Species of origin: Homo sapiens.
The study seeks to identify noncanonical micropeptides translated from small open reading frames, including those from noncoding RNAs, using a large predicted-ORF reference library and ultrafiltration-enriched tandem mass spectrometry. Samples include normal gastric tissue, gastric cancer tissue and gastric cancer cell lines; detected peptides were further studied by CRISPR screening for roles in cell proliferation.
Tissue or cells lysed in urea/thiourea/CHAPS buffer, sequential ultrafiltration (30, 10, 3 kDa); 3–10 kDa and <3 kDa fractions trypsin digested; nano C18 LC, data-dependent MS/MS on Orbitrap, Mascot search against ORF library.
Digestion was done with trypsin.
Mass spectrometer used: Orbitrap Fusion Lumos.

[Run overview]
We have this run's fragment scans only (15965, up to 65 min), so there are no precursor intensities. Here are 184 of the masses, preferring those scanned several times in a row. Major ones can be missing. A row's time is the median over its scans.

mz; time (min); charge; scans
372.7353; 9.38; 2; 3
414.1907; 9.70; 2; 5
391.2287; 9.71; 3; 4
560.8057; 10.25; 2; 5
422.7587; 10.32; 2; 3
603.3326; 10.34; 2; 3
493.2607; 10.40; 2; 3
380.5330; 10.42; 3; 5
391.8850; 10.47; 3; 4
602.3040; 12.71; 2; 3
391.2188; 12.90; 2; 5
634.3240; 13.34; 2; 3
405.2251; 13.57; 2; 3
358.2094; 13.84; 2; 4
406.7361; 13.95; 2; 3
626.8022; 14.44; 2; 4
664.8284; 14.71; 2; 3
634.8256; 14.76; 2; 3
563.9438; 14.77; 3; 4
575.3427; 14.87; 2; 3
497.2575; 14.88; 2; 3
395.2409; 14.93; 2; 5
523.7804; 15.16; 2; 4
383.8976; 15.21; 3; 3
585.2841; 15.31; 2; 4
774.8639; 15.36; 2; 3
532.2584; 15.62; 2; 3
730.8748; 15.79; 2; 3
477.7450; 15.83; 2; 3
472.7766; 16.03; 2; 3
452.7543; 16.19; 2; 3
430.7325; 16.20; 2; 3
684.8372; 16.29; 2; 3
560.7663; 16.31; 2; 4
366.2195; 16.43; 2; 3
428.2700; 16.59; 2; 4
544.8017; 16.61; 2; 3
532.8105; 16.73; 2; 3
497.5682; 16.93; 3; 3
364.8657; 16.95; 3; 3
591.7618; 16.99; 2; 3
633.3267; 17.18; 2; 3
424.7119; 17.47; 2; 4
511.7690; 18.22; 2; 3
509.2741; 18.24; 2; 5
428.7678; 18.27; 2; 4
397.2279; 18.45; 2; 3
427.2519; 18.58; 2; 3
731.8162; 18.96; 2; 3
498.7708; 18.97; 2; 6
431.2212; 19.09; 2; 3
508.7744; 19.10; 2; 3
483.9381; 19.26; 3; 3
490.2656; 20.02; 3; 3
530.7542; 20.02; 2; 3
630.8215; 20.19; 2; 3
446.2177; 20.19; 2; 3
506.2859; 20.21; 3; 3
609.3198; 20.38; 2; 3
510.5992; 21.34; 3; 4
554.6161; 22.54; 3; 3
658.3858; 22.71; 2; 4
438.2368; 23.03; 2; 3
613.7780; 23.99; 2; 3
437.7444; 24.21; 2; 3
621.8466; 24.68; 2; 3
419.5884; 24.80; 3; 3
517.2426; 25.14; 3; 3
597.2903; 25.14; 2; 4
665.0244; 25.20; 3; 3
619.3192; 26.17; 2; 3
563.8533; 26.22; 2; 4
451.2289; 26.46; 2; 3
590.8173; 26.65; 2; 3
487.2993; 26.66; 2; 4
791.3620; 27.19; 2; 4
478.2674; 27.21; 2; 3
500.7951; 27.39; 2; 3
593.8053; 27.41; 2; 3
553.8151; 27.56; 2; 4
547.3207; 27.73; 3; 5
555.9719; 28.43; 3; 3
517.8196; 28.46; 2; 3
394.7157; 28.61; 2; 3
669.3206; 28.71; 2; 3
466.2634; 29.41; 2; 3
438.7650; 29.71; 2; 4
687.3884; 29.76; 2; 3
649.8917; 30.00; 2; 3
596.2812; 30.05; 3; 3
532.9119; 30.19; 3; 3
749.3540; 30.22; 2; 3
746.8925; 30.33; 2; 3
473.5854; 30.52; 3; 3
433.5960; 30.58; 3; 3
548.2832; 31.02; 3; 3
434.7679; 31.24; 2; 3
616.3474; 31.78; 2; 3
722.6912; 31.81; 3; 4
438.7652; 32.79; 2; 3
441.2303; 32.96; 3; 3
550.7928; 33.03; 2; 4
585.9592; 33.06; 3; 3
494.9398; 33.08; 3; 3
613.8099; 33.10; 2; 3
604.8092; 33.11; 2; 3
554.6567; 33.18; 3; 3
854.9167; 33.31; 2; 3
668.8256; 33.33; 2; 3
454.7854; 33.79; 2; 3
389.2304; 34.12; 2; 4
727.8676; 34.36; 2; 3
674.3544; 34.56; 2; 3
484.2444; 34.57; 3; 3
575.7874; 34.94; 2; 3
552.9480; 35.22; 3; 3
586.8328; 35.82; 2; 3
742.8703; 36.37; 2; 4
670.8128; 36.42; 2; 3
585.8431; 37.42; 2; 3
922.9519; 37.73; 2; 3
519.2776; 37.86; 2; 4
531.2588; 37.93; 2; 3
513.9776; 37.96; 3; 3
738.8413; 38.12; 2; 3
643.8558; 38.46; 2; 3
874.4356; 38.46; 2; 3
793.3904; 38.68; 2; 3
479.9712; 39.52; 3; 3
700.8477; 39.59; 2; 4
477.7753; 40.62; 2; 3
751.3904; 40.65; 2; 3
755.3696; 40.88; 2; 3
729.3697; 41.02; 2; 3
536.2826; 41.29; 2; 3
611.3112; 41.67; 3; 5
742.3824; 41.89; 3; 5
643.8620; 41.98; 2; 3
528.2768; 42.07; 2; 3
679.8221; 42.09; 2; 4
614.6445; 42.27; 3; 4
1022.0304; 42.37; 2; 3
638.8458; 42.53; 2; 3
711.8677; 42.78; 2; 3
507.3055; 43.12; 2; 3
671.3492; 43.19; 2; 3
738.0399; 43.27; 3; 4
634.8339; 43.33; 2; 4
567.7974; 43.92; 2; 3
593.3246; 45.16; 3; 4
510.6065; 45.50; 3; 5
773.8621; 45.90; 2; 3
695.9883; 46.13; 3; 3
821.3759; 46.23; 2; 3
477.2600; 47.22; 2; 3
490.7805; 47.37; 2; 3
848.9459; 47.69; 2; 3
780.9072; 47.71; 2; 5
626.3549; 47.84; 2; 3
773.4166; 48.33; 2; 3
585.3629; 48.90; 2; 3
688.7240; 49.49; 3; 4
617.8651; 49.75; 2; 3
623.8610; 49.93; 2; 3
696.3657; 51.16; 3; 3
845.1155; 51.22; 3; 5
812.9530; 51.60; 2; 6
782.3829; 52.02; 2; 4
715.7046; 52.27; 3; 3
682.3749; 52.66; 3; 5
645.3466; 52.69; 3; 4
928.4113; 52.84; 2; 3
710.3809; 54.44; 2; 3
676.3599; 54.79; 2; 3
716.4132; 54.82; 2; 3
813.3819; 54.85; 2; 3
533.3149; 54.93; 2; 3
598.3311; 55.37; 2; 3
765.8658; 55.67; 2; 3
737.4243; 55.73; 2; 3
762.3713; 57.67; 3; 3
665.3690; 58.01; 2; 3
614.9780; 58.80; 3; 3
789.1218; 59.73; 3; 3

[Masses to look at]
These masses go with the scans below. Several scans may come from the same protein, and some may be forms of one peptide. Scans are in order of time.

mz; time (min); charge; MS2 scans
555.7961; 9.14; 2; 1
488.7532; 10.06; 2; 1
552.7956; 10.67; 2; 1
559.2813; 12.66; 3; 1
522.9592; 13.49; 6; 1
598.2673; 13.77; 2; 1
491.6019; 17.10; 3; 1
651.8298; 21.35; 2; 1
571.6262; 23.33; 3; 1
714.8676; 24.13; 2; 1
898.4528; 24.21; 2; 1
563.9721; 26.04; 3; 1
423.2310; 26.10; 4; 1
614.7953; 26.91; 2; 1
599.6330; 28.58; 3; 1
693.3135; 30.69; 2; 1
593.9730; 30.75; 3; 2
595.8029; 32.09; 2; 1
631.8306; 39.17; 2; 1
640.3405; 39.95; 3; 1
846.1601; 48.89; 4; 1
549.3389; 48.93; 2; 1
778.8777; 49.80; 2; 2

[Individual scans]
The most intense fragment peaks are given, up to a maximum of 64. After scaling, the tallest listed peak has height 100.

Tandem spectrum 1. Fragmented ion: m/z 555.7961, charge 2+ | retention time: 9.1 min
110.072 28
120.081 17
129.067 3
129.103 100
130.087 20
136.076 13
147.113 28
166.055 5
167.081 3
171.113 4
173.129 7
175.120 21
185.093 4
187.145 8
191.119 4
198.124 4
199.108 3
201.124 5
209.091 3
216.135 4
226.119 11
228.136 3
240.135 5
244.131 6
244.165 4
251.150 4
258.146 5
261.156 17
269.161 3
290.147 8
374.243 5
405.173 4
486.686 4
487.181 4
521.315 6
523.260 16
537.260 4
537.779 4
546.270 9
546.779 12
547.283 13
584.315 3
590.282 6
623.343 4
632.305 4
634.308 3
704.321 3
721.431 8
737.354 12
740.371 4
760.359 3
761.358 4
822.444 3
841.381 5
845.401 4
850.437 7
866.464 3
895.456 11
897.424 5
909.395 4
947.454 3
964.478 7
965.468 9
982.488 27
Ions assigned: 120.081 = imm. F, 129.103 = y1-H2O, 130.087 = y1-NH3, 147.113 = y1, 198.124 = b2-H2O, 199.108 = b2-NH3, 216.135 = b2, 244.131 = y2-NH3, 261.156 = y2, 374.243 = y3, 521.315 = y4, 547.283 = precursor-NH3²⁺, 590.282 = b6, 737.354 = b7, 822.444 = a8, 850.437 = b8, 895.456 = y8, 947.454 = b9-NH3, 964.478 = b9, 965.468 = y9-NH3, 982.488 = y9
Sequence: KSGTSEFLNK (0.99)
Source protein: Endoplasmin (HSP90B1, P14625)

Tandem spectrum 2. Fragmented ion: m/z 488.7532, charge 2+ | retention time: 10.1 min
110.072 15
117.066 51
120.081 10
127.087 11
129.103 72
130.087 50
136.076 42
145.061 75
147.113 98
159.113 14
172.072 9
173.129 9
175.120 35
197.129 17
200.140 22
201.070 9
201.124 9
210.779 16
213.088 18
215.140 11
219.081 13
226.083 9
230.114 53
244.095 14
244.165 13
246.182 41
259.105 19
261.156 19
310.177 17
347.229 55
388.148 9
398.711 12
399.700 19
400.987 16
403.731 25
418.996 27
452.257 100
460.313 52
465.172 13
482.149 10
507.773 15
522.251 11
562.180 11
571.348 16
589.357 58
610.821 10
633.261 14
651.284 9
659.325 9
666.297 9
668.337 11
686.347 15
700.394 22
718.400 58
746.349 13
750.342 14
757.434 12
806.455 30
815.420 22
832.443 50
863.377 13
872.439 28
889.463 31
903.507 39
Ions assigned: 117.066 = a2, 129.103 = y1-H2O, 130.087 = y1-NH3, 145.061 = b2, 147.113 = y1, 172.072 = internal GN, 173.129 = internal TV-CO, 197.129 = internal LT-H2O, 201.124 = internal TV, 215.140 = internal LT, 226.083 = internal NE-H2O, 244.095 = internal NE, 246.182 = y2, 259.105 = b3, 347.229 = y3, 388.148 = b4, 460.313 = y4, 571.348 = y5-H2O, 589.357 = y5, 700.394 = y6-H2O, 718.400 = y6, 815.420 = y7-NH3, 832.443 = y7, 872.439 = y8-NH3, 889.463 = y8
Sequence: SGNEELTVK (0.99)
Source protein: Endoplasmin (HSP90B1, P14625)

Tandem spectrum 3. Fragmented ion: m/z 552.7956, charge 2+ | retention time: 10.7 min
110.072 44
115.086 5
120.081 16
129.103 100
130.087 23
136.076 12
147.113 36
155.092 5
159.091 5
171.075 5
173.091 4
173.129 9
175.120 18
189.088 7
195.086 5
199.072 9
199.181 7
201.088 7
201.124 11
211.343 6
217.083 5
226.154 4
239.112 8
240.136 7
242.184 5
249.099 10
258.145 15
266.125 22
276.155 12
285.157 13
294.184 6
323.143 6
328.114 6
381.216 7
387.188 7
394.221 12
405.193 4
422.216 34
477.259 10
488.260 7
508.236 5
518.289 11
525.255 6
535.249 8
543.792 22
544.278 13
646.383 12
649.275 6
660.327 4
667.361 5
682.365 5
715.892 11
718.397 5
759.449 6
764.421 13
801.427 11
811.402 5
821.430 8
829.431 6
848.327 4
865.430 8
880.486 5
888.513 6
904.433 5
Ions assigned: 129.103 = y1-H2O, 130.087 = y1-NH3, 147.113 = y1, 189.088 = a2, 199.072 = b2-H2O, 217.083 = b2, 258.145 = y2-H2O, 276.155 = y2, 328.114 = b3-H2O, 387.188 = y3-H2O, 405.193 = y3, 518.289 = y4, 543.792 = precursor-H2O²⁺, 544.278 = precursor-NH3²⁺, 646.383 = y5, 682.365 = b6-H2O, 759.449 = y6, 829.431 = b7, 888.513 = y7
Sequence: ESELKLEEK (0.99)
Source protein: Huntingtin-interacting protein 1-related protein (HIP1R, O75146)

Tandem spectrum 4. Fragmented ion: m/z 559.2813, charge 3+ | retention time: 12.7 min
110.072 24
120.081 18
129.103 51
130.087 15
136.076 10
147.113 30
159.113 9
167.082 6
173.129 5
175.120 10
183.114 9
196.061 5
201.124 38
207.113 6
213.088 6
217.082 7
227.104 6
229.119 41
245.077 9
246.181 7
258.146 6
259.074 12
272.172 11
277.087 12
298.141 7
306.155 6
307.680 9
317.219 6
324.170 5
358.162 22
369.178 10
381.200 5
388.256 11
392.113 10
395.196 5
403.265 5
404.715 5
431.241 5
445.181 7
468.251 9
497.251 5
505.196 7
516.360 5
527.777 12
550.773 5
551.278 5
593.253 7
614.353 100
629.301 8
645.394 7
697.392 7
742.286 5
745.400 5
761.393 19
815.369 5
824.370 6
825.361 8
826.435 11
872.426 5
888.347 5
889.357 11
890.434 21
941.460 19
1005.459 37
Ions assigned: 110.072 = imm. H, 120.081 = imm. F, 129.103 = y1-H2O, 130.087 = y1-NH3, 147.113 = y1, 159.113 = a2, 258.146 = y2-NH3, 306.155 = b3-H2O, 324.170 = b3, 403.265 = y3, 431.241 = y7²⁺, 497.251 = y13³⁺, 516.360 = y4, 550.773 = y10-H2O²⁺, 551.278 = y10-NH3²⁺, 629.301 = b6, 645.394 = y5, 815.369 = b8
Sequence: SVHSFAADSEELKQK (0.99)
Source protein: FYVE, RhoGEF and PH domain-containing protein 4 (FGD4, Q96M96)
Apparently also in the isolation window: IDEM(+15.99)PEAAVK, 2+, precursor 559.78. Ions: 229.119 = b2, 246.181 = y2, 317.219 = y3, 358.162 = b3, 388.256 = y4, 505.196 = b4, 614.353 = y6, 761.393 = y7, 890.434 = y8, 1005.459 = y9

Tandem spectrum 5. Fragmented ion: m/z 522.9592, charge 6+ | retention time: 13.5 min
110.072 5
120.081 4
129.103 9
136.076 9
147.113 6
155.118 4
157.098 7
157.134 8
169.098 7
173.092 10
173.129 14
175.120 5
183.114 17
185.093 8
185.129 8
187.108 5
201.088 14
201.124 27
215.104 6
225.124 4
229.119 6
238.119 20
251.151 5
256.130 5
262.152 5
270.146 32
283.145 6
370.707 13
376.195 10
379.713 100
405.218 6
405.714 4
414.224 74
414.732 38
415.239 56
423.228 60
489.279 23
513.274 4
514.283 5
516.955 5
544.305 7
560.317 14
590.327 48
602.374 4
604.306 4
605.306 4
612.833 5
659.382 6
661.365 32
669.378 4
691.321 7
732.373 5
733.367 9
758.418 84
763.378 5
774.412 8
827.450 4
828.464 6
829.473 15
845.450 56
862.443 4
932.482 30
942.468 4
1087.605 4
Ions assigned: no assignments
Sequence: unknown

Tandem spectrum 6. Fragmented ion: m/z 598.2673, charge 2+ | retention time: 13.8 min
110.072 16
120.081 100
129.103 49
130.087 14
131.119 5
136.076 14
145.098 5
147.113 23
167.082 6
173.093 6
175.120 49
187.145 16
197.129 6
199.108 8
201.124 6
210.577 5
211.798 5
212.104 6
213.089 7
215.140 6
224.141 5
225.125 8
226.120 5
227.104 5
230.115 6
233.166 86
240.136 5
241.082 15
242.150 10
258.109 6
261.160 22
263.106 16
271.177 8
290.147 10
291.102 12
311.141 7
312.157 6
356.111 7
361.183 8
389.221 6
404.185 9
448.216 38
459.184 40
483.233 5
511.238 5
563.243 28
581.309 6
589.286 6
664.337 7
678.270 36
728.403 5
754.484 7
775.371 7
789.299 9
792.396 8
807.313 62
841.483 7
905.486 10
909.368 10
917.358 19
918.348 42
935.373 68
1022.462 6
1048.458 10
Ions assigned: 120.081 = imm. F, 175.120 = y1, 230.115 = internal QE-CO, 233.166 = a2, 242.150 = internal LQ, 258.109 = internal QE, 261.160 = b2, 290.147 = y2, 361.183 = y3, 389.221 = b3, 448.216 = y4, 459.184 = y8-H2O²⁺, 563.243 = y5, 678.270 = y6, 789.299 = y7-H2O, 807.313 = y7, 917.358 = y8-H2O, 918.348 = y8-NH3, 935.373 = y8, 1048.458 = y9
Sequence: FLQEDDSADR (0.99)
Source protein: Anion exchange protein 2 (SLC4A2, P04920)

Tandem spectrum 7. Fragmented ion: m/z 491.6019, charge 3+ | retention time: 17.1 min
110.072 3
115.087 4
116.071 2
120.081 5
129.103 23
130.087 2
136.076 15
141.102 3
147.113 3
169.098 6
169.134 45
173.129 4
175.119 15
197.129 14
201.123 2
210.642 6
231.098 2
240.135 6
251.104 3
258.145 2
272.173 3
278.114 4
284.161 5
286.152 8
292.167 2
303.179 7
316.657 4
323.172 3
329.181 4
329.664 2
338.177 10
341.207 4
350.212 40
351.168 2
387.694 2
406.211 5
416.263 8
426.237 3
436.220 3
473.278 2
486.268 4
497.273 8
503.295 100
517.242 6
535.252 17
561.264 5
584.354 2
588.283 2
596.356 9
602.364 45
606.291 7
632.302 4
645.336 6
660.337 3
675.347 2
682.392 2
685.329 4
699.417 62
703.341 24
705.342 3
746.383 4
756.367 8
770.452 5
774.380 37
Ions assigned: 175.119 = y1, 197.129 = b2-H2O, 286.152 = y2-NH3, 303.179 = y2, 323.172 = y5²⁺, 341.207 = b6-H2O²⁺, 350.212 = b6²⁺, 387.694 = y6²⁺, 645.336 = y5, 682.392 = b6-NH3, 699.417 = b6, 756.367 = y6-H2O, 774.380 = y6
Sequence: TITRLNEEVNQR (0.85)
Source protein: Isoform 3 of Mitogen-activated protein kinase kinase kinase 20 (MAP3K20, Q9NYL2-3)

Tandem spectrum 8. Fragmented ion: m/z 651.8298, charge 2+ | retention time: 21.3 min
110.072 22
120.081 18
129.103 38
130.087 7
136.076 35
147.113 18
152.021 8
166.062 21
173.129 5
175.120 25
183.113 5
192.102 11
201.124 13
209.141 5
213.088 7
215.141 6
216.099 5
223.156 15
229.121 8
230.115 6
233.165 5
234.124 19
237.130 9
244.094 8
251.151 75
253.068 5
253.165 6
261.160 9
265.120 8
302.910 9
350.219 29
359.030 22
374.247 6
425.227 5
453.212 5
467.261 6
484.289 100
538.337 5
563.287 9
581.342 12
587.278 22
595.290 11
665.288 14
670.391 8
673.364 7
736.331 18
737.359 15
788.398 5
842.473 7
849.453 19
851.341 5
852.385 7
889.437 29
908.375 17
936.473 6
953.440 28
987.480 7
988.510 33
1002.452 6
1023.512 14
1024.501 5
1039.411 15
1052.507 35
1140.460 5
Ions assigned: 110.072 = imm. H, 175.120 = y1, 223.156 = a2, 251.151 = b2, 350.219 = b3, 453.212 = internal HVTD, 563.287 = y11-CH4SO²⁺, 595.290 = y11²⁺, 673.364 = y7-CH4SO, 737.359 = y7, 852.385 = y8, 889.437 = y9-CH4SO, 953.440 = y9, 988.510 = y10-CH4SO, 1052.507 = y10
Sequence: LHVTDTGVGM(+15.99)TR (0.99)
Source protein: Endoplasmin (HSP90B1, P14625)

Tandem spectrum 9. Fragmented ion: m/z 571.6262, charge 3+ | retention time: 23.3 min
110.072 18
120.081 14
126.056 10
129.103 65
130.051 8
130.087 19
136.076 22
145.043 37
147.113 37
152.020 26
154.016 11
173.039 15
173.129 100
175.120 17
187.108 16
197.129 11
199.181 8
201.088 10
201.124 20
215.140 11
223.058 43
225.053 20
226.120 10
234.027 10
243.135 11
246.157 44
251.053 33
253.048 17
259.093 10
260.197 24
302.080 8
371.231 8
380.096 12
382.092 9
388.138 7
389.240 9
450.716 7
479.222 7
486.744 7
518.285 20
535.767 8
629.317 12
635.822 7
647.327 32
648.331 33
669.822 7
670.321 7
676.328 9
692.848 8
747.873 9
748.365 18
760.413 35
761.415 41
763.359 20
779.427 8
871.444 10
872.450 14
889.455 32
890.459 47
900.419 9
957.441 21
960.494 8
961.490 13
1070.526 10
Ions assigned: 110.072 = imm. H, 173.129 = a2, 175.120 = y1, 201.124 = b2, 246.157 = y2, 371.231 = internal SLLG, 450.716 = y8²⁺, 479.222 = y9²⁺, 535.767 = y10²⁺, 635.822 = y12²⁺, 676.328 = y6, 692.848 = y13²⁺, 747.873 = y14-H2O²⁺, 748.365 = y14-NH3²⁺, 763.359 = y7, 900.419 = y8, 957.441 = y9, 1070.526 = y10
Sequence: SIQNSLLGHSSVEDAR (0.99)
Source protein: Interferon-stimulated gene 20 kDa protein (ISG20, Q96AZ6)

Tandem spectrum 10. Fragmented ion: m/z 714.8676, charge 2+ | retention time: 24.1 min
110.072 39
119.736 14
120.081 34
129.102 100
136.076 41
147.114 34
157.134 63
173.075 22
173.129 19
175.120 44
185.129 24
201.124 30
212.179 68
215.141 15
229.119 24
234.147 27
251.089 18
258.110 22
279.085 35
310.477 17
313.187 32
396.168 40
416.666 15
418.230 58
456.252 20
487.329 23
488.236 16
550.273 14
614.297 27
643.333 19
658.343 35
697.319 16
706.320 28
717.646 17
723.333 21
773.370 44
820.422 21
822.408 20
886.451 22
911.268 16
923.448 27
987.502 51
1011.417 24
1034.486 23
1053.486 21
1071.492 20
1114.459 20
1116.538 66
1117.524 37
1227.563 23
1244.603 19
Ions assigned: 110.072 = imm. H, 120.081 = imm. F, 157.134 = a2, 175.120 = y1, 185.129 = b2, 313.187 = b3, 550.273 = y9-NH3²⁺, 614.297 = y10-NH3²⁺, 658.343 = y5, 773.370 = y6, 886.451 = y7, 987.502 = y8, 1116.538 = y9, 1227.563 = y10-NH3, 1244.603 = y10
Sequence: ALQETIDAFHQR (0.99)
Source protein: FYVE, RhoGEF and PH domain-containing protein 4 (FGD4, Q96M96)

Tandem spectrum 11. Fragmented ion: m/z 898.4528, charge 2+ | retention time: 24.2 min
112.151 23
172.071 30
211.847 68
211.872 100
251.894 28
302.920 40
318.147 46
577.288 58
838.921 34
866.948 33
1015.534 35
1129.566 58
Ions assigned: 318.147 = b3, 577.288 = y5, 1015.534 = y9, 1129.566 = y10
Sequence: GLM(+15.99)YSVNPNKVDDLSK (0.90)
Source protein: Gastrokine-1 (GKN1, Q9NS71)

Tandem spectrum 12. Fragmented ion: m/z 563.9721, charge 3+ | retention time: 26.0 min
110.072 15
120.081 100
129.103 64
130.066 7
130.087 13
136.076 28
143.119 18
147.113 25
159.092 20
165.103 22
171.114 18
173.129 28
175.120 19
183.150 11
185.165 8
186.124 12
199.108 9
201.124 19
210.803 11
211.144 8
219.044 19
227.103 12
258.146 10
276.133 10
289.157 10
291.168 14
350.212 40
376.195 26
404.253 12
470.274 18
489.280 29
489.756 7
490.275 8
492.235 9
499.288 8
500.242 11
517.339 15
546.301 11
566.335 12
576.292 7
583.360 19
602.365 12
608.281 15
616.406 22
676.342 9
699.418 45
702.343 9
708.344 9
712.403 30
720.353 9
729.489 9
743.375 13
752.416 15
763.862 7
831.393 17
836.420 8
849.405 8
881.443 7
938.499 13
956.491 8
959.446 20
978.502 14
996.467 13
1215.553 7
Ions assigned: 129.103 = y1-H2O, 130.087 = y1-NH3, 136.076 = imm. Y, 147.113 = y1, 159.092 = imm. W, 470.274 = b4, 489.756 = y8²⁺, 566.335 = y5, 583.360 = b5, 708.344 = b12²⁺, 712.403 = b6, 752.416 = y6, 881.443 = y7, 938.499 = b8, 978.502 = y8
Sequence: ARLEIEPEWAYGKK (0.99)
Source protein: Peptidyl-prolyl cis-trans isomerase FKBP3 (FKBP3, Q00688)

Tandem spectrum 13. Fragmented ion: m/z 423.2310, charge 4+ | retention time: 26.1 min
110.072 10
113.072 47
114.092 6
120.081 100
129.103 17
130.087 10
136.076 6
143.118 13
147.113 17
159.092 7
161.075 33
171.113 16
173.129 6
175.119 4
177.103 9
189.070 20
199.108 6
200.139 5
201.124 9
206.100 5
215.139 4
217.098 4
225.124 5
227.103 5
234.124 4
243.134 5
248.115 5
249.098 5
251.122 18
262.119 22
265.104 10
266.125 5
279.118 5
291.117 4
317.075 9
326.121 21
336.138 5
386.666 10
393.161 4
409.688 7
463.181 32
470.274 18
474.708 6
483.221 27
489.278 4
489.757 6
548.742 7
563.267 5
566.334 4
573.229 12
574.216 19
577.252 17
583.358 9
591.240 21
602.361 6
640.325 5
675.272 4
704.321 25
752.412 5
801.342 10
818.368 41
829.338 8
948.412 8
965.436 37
Same neutral mass as scan 12, in a different charge state and at about the same time. The peaks in common include that scan's b4, b5, y1, y5, y6 and y8²⁺.
Ions assigned: 129.103 = y1-H2O, 130.087 = y1-NH3, 136.076 = imm. Y, 147.113 = y1, 159.092 = imm. W, 470.274 = b4, 489.757 = y8²⁺, 566.334 = y5, 583.358 = b5, 752.412 = y6
Sequence: ARLEIEPEWAYGKK (0.90)
Source protein: Peptidyl-prolyl cis-trans isomerase FKBP3 (FKBP3, Q00688)

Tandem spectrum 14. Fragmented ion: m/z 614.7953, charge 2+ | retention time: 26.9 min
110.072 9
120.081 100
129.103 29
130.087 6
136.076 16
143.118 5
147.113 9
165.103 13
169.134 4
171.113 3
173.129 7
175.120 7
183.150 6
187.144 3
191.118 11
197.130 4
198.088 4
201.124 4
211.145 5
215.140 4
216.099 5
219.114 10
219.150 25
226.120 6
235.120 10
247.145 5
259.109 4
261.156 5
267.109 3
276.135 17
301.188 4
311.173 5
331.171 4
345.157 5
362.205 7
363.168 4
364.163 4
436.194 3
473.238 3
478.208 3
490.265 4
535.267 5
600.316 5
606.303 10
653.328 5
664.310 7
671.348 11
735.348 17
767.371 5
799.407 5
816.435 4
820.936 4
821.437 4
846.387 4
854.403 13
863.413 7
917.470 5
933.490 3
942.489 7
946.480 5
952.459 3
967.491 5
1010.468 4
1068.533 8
Ions assigned: 120.081 = imm. F, 191.118 = a2, 219.114 = b2, 535.267 = y4, 600.316 = y5-CH4SO, 664.310 = y5, 671.348 = y6-CH4SO, 735.348 = y6, 799.407 = y7-CH4SO, 846.387 = y7-NH3, 863.413 = y7, 946.480 = y8-CH4SO, 1010.468 = y8
Sequence: FAFQAEVNRM(+15.99) (0.90)
Source protein: Endoplasmin (HSP90B1, P14625)

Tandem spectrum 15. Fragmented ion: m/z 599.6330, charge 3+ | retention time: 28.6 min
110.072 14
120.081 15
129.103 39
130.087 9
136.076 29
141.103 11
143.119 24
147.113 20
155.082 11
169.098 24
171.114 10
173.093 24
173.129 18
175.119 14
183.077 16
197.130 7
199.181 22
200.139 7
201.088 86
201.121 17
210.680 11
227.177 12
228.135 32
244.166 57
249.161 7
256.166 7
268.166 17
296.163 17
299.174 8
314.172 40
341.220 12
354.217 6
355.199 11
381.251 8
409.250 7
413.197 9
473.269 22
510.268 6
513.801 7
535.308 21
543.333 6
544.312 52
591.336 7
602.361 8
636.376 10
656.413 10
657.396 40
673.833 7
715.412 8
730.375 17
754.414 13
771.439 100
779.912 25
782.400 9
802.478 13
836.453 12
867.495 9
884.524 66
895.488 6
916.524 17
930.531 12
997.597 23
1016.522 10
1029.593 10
Ions assigned: no assignments
Sequence: not identified

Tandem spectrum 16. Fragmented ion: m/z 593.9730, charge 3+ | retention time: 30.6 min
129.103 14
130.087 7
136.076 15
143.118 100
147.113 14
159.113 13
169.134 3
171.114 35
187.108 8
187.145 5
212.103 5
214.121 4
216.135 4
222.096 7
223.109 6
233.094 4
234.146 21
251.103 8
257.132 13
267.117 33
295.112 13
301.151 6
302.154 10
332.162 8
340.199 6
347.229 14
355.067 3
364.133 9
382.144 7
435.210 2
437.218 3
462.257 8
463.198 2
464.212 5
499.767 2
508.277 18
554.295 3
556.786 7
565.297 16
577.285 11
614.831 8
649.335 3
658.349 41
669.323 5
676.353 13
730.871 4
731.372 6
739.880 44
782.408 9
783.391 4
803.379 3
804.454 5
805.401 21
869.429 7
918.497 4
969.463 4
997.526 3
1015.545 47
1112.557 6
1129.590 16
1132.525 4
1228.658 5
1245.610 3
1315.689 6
Relative to scan 11, this peptide measures about 15.99 Da lighter. Shared peaks include scan 11's y5, y9 and y10. Shifted by that mass: scan 11's b3 to 302.154.
Ions assigned: 129.103 = y1-H2O, 130.087 = y1-NH3, 136.076 = imm. Y, 143.118 = a2, 147.113 = y1, 159.113 = internal SV-CO, 171.114 = b2, 187.108 = internal SV, 212.103 = internal NP, 214.121 = internal VN, 216.135 = y2-H2O, 223.109 = internal YS-CO, 233.094 = internal YS-H2O, 234.146 = y2, 251.103 = internal YS, 267.117 = internal MY-CO, 295.112 = internal MY, 301.151 = internal SVN, 302.154 = b3, 340.199 = internal PNK, 347.229 = y3, 364.133 = internal MYS-H2O, 382.144 = internal MYS, 462.257 = y4, 499.767 = y9-NH3²⁺, 508.277 = y9²⁺, 554.295 = internal PNKVD, 556.786 = y10-NH3²⁺, 565.297 = y10²⁺, 577.285 = y5, 614.831 = y11²⁺, 658.349 = y12²⁺, 669.323 = internal PNKVDD, 676.353 = y6, 730.871 = y13-H2O²⁺, 731.372 = y13-NH3²⁺, 739.880 = y13²⁺, 804.454 = y7, 805.401 = y14²⁺, 918.497 = y8, 997.526 = y9-H2O, 1015.545 = y9, 1112.557 = y10-NH3, 1129.590 = y10, 1228.658 = y11, 1315.689 = y12
Sequence: GLMYSVNPNKVDDLSK (0.99)
Source protein: Gastrokine-1 (GKN1, Q9NS71)

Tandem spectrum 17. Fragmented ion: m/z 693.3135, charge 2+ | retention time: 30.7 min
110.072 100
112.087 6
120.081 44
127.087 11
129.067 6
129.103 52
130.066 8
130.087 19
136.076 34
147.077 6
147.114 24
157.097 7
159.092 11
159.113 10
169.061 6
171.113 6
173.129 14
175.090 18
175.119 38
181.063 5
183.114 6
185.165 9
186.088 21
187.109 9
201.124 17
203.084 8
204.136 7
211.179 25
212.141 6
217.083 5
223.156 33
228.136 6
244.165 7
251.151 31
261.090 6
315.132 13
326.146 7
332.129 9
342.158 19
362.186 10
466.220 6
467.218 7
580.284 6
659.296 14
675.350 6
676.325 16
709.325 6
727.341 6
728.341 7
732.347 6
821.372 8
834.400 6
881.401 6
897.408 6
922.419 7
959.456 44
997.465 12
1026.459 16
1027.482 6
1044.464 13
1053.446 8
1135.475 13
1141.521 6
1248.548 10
Ions assigned: 110.072 = imm. H, 120.081 = imm. F, 159.092 = imm. W, 223.156 = a2, 251.151 = b2, 342.158 = y2, 362.186 = b3-H2O, 580.284 = b5, 709.325 = b6-H2O, 727.341 = b6, 897.408 = b8-H2O, 1026.459 = b9-H2O, 1044.464 = b9, 1135.475 = y9, 1248.548 = y10
Sequence: HLEEAFTSEHW (0.99)
Source protein: Dolichyl-diphosphooligosaccharide--protein glycosyltransferase subunit STT3B (STT3B, Q8TCJ2)

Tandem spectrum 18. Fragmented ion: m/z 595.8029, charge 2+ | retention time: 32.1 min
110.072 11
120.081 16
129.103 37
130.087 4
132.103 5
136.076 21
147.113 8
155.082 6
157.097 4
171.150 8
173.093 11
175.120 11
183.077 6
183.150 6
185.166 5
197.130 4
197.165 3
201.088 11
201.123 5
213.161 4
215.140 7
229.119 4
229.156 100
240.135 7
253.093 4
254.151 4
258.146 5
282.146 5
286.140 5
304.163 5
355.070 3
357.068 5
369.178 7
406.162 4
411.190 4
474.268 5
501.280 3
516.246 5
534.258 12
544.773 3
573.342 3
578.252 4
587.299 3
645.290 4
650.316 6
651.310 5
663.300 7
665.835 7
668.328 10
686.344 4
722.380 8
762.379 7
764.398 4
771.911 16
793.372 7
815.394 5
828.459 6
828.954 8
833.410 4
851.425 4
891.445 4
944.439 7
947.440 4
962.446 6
Ions assigned: 120.081 = imm. F, 132.103 = y1, 173.093 = a2, 183.077 = b2-H2O, 201.088 = b2, 229.156 = y2, 282.146 = b3-H2O, 406.162 = internal EFE, 411.190 = b4-H2O, 534.258 = internal EKEF, 668.328 = b6-H2O, 686.344 = b6, 815.394 = b7-H2O, 833.410 = b7, 891.445 = y7, 944.439 = b8-H2O, 962.446 = b8
Sequence: EAVEKEFEPL (0.99)
Source protein: Endoplasmin (HSP90B1, P14625) (or a close relative)

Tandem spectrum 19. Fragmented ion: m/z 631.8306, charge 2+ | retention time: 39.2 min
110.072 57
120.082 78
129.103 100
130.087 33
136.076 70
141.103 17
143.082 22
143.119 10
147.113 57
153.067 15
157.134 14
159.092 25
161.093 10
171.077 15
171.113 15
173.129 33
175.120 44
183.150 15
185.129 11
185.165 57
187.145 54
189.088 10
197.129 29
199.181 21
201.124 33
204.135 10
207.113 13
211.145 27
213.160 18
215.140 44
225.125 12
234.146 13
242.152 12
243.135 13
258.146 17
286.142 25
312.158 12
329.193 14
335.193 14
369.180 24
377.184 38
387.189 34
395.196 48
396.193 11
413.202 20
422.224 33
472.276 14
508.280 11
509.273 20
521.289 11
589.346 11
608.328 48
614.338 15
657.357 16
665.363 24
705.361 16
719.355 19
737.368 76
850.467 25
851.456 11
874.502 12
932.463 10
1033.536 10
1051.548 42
Ions assigned: 129.103 = y1-H2O, 130.087 = y1-NH3, 147.113 = y1, 197.129 = a2, 207.113 = b2-H2O, 225.125 = b2, 234.146 = y2, 312.158 = b3, 335.193 = y3, 369.180 = y7²⁺, 395.196 = b4-H2O, 413.202 = b4, 422.224 = y4, 508.280 = b5-H2O, 521.289 = y5, 608.328 = y6, 719.355 = y7-H2O, 737.368 = y7, 850.467 = y8
Sequence: (-17.03)-QISTLESVSTSK (0.99)
Source protein: E3 UFM1-protein ligase 1 (UFL1, O94874)

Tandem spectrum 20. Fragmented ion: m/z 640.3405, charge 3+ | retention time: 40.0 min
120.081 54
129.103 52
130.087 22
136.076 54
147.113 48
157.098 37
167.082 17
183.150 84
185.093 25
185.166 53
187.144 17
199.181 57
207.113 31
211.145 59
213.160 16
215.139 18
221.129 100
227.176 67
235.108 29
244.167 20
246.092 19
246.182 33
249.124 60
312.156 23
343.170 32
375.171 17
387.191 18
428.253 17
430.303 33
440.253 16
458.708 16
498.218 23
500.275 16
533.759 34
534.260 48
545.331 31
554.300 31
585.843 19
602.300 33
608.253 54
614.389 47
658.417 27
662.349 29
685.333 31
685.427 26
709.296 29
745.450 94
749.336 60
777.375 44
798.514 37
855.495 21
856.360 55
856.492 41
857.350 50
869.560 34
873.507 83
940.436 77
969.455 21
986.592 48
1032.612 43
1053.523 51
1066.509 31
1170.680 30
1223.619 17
Ions assigned: 129.103 = y1-H2O, 130.087 = y1-NH3, 147.113 = y1, 246.092 = b2, 246.182 = y2, 375.171 = b6²⁺, 387.191 = internal SLDA, 428.253 = y8-H2O²⁺, 430.303 = y4, 545.331 = y5, 585.843 = y11²⁺, 602.300 = b5, 658.417 = y6, 685.333 = b6-CH4SO, 745.450 = y7, 749.336 = b6, 855.495 = y8-H2O, 873.507 = y8, 986.592 = y9, 1170.680 = y11
Sequence: MNKEVM(+15.99)PSIQSLDALVK (0.99)
Source protein: Gastrokine-1 (GKN1, Q9NS71)

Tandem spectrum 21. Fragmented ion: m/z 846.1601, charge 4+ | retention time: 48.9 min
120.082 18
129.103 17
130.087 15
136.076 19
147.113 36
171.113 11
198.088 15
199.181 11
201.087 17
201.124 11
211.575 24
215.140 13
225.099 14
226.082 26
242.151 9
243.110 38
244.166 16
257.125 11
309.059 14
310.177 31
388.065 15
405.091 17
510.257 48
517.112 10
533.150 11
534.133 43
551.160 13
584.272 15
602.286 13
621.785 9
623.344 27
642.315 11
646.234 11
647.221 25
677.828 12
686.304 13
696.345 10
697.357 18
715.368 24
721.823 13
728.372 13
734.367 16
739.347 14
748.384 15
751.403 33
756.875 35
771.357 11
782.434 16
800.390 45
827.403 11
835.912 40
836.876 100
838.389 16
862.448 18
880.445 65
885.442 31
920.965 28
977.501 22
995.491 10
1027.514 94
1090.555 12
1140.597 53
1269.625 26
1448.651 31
Ions assigned: 129.103 = y1-H2O, 130.087 = y1-NH3, 147.113 = y1, 242.151 = internal AVA, 244.166 = y2, 257.125 = b3, 642.315 = y14²⁺, 728.372 = y16²⁺, 756.875 = y17²⁺, 800.390 = y18²⁺, 827.403 = y19-NH3²⁺, 835.912 = y19²⁺, 885.442 = y20²⁺, 920.965 = y21²⁺
Sequence: GAQAGTQVEEAEAEAVAVASGTAGGDDGGASGRPLPK (0.90)
Source protein: Anion exchange protein 2 (SLC4A2, P04920)

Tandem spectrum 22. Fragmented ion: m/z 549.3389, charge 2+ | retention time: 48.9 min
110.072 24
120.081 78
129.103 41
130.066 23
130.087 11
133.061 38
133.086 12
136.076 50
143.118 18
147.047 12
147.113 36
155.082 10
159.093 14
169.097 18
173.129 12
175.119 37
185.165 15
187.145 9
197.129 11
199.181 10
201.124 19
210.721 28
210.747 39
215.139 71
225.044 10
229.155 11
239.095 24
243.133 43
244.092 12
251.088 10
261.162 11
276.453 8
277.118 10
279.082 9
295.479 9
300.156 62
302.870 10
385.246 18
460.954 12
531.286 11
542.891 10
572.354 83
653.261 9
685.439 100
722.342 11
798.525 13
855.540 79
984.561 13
Ions assigned: 175.119 = y1, 215.139 = a2, 243.133 = b2, 300.156 = b3, 572.354 = y6, 685.439 = y7, 798.525 = y8, 855.540 = y9
Sequence: LEGILGGLGLR (0.85)
Source protein: Haloacid dehalogenase-like hydrolase domain-containing protein 3 (HDHD3, Q9BSH5)

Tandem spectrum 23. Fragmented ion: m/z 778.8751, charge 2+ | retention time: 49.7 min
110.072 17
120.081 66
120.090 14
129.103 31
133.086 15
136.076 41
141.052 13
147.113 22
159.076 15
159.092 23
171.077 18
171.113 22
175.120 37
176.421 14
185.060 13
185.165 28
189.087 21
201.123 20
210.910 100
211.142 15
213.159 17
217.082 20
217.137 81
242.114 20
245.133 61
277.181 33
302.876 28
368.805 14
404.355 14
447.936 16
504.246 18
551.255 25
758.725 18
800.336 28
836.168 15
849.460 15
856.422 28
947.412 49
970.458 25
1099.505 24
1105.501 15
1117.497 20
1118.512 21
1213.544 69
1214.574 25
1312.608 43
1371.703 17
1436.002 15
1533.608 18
Ions assigned: 120.081 = imm. F, 136.076 = imm. Y, 175.120 = y1, 217.137 = a2, 245.133 = b2, 856.422 = y6, 970.458 = y7, 1099.505 = y8, 1213.544 = y9, 1312.608 = y10
Sequence: MLVNENFEEYLR (0.99)
Source protein: Retinol-binding protein 1 (RBP1, P09455)

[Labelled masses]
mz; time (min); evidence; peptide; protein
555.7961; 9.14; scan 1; KSGTSEFLNK; HSP90B1
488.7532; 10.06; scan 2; SGNEELTVK; HSP90B1
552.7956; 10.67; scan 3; ESELKLEEK; HIP1R
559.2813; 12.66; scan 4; SVHSFAADSEELKQK; FGD4
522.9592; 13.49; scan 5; unknown; -
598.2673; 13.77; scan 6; FLQEDDSADR; SLC4A2
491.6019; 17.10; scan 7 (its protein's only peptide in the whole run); TITRLNEEVNQR; MAP3K20 (rests on one peptide)
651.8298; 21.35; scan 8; LHVTDTGVGM(+15.99)TR; HSP90B1
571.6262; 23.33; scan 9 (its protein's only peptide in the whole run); SIQNSLLGHSSVEDAR; ISG20 (rests on one peptide)
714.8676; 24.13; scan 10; ALQETIDAFHQR; FGD4
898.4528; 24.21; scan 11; GLM(+15.99)YSVNPNKVDDLSK; GKN1
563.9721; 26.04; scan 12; ARLEIEPEWAYGKK; FKBP3
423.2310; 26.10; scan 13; ARLEIEPEWAYGKK; FKBP3
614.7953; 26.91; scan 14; FAFQAEVNRM(+15.99); HSP90B1
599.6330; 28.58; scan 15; unknown; -
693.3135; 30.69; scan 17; HLEEAFTSEHW; STT3B
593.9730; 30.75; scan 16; GLMYSVNPNKVDDLSK; GKN1
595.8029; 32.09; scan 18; EAVEKEFEPL; HSP90B1 (or a close relative)
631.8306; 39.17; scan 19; (-17.03)-QISTLESVSTSK; UFL1
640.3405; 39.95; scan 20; MNKEVM(+15.99)PSIQSLDALVK; GKN1
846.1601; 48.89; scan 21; GAQAGTQVEEAEAEAVAVASGTAGGDDGGASGRPLPK; SLC4A2
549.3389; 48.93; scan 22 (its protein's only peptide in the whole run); LEGILGGLGLR; HDHD3 (rests on one peptide)
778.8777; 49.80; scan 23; MLVNENFEEYLR; RBP1

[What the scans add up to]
- Scans 1, 2, 8, 14 and 18: 5 peptides of Endoplasmin (HSP90B1, P14625). These scans cover residues 76-85, 127-135, 145-156, 168-177 and 609-618 of its 803 residues. 1 of the peptides could also come from a close relative.
- Scans 4 and 10: 2 peptides of FYVE, RhoGEF and PH domain-containing protein 4 (FGD4, Q96M96). These scans cover residues 515-526 and 716-730 of its 766 residues.
- Scans 6 and 21: 2 peptides of Anion exchange protein 2 (SLC4A2, P04920). These scans cover residues 155-164 and 189-225 of its 1241 residues.
- Scans 11, 16 and 20: 2 peptides of Gastrokine-1 (GKN1, Q9NS71). These scans cover residues 86-102 and 118-133 of its 185 residues.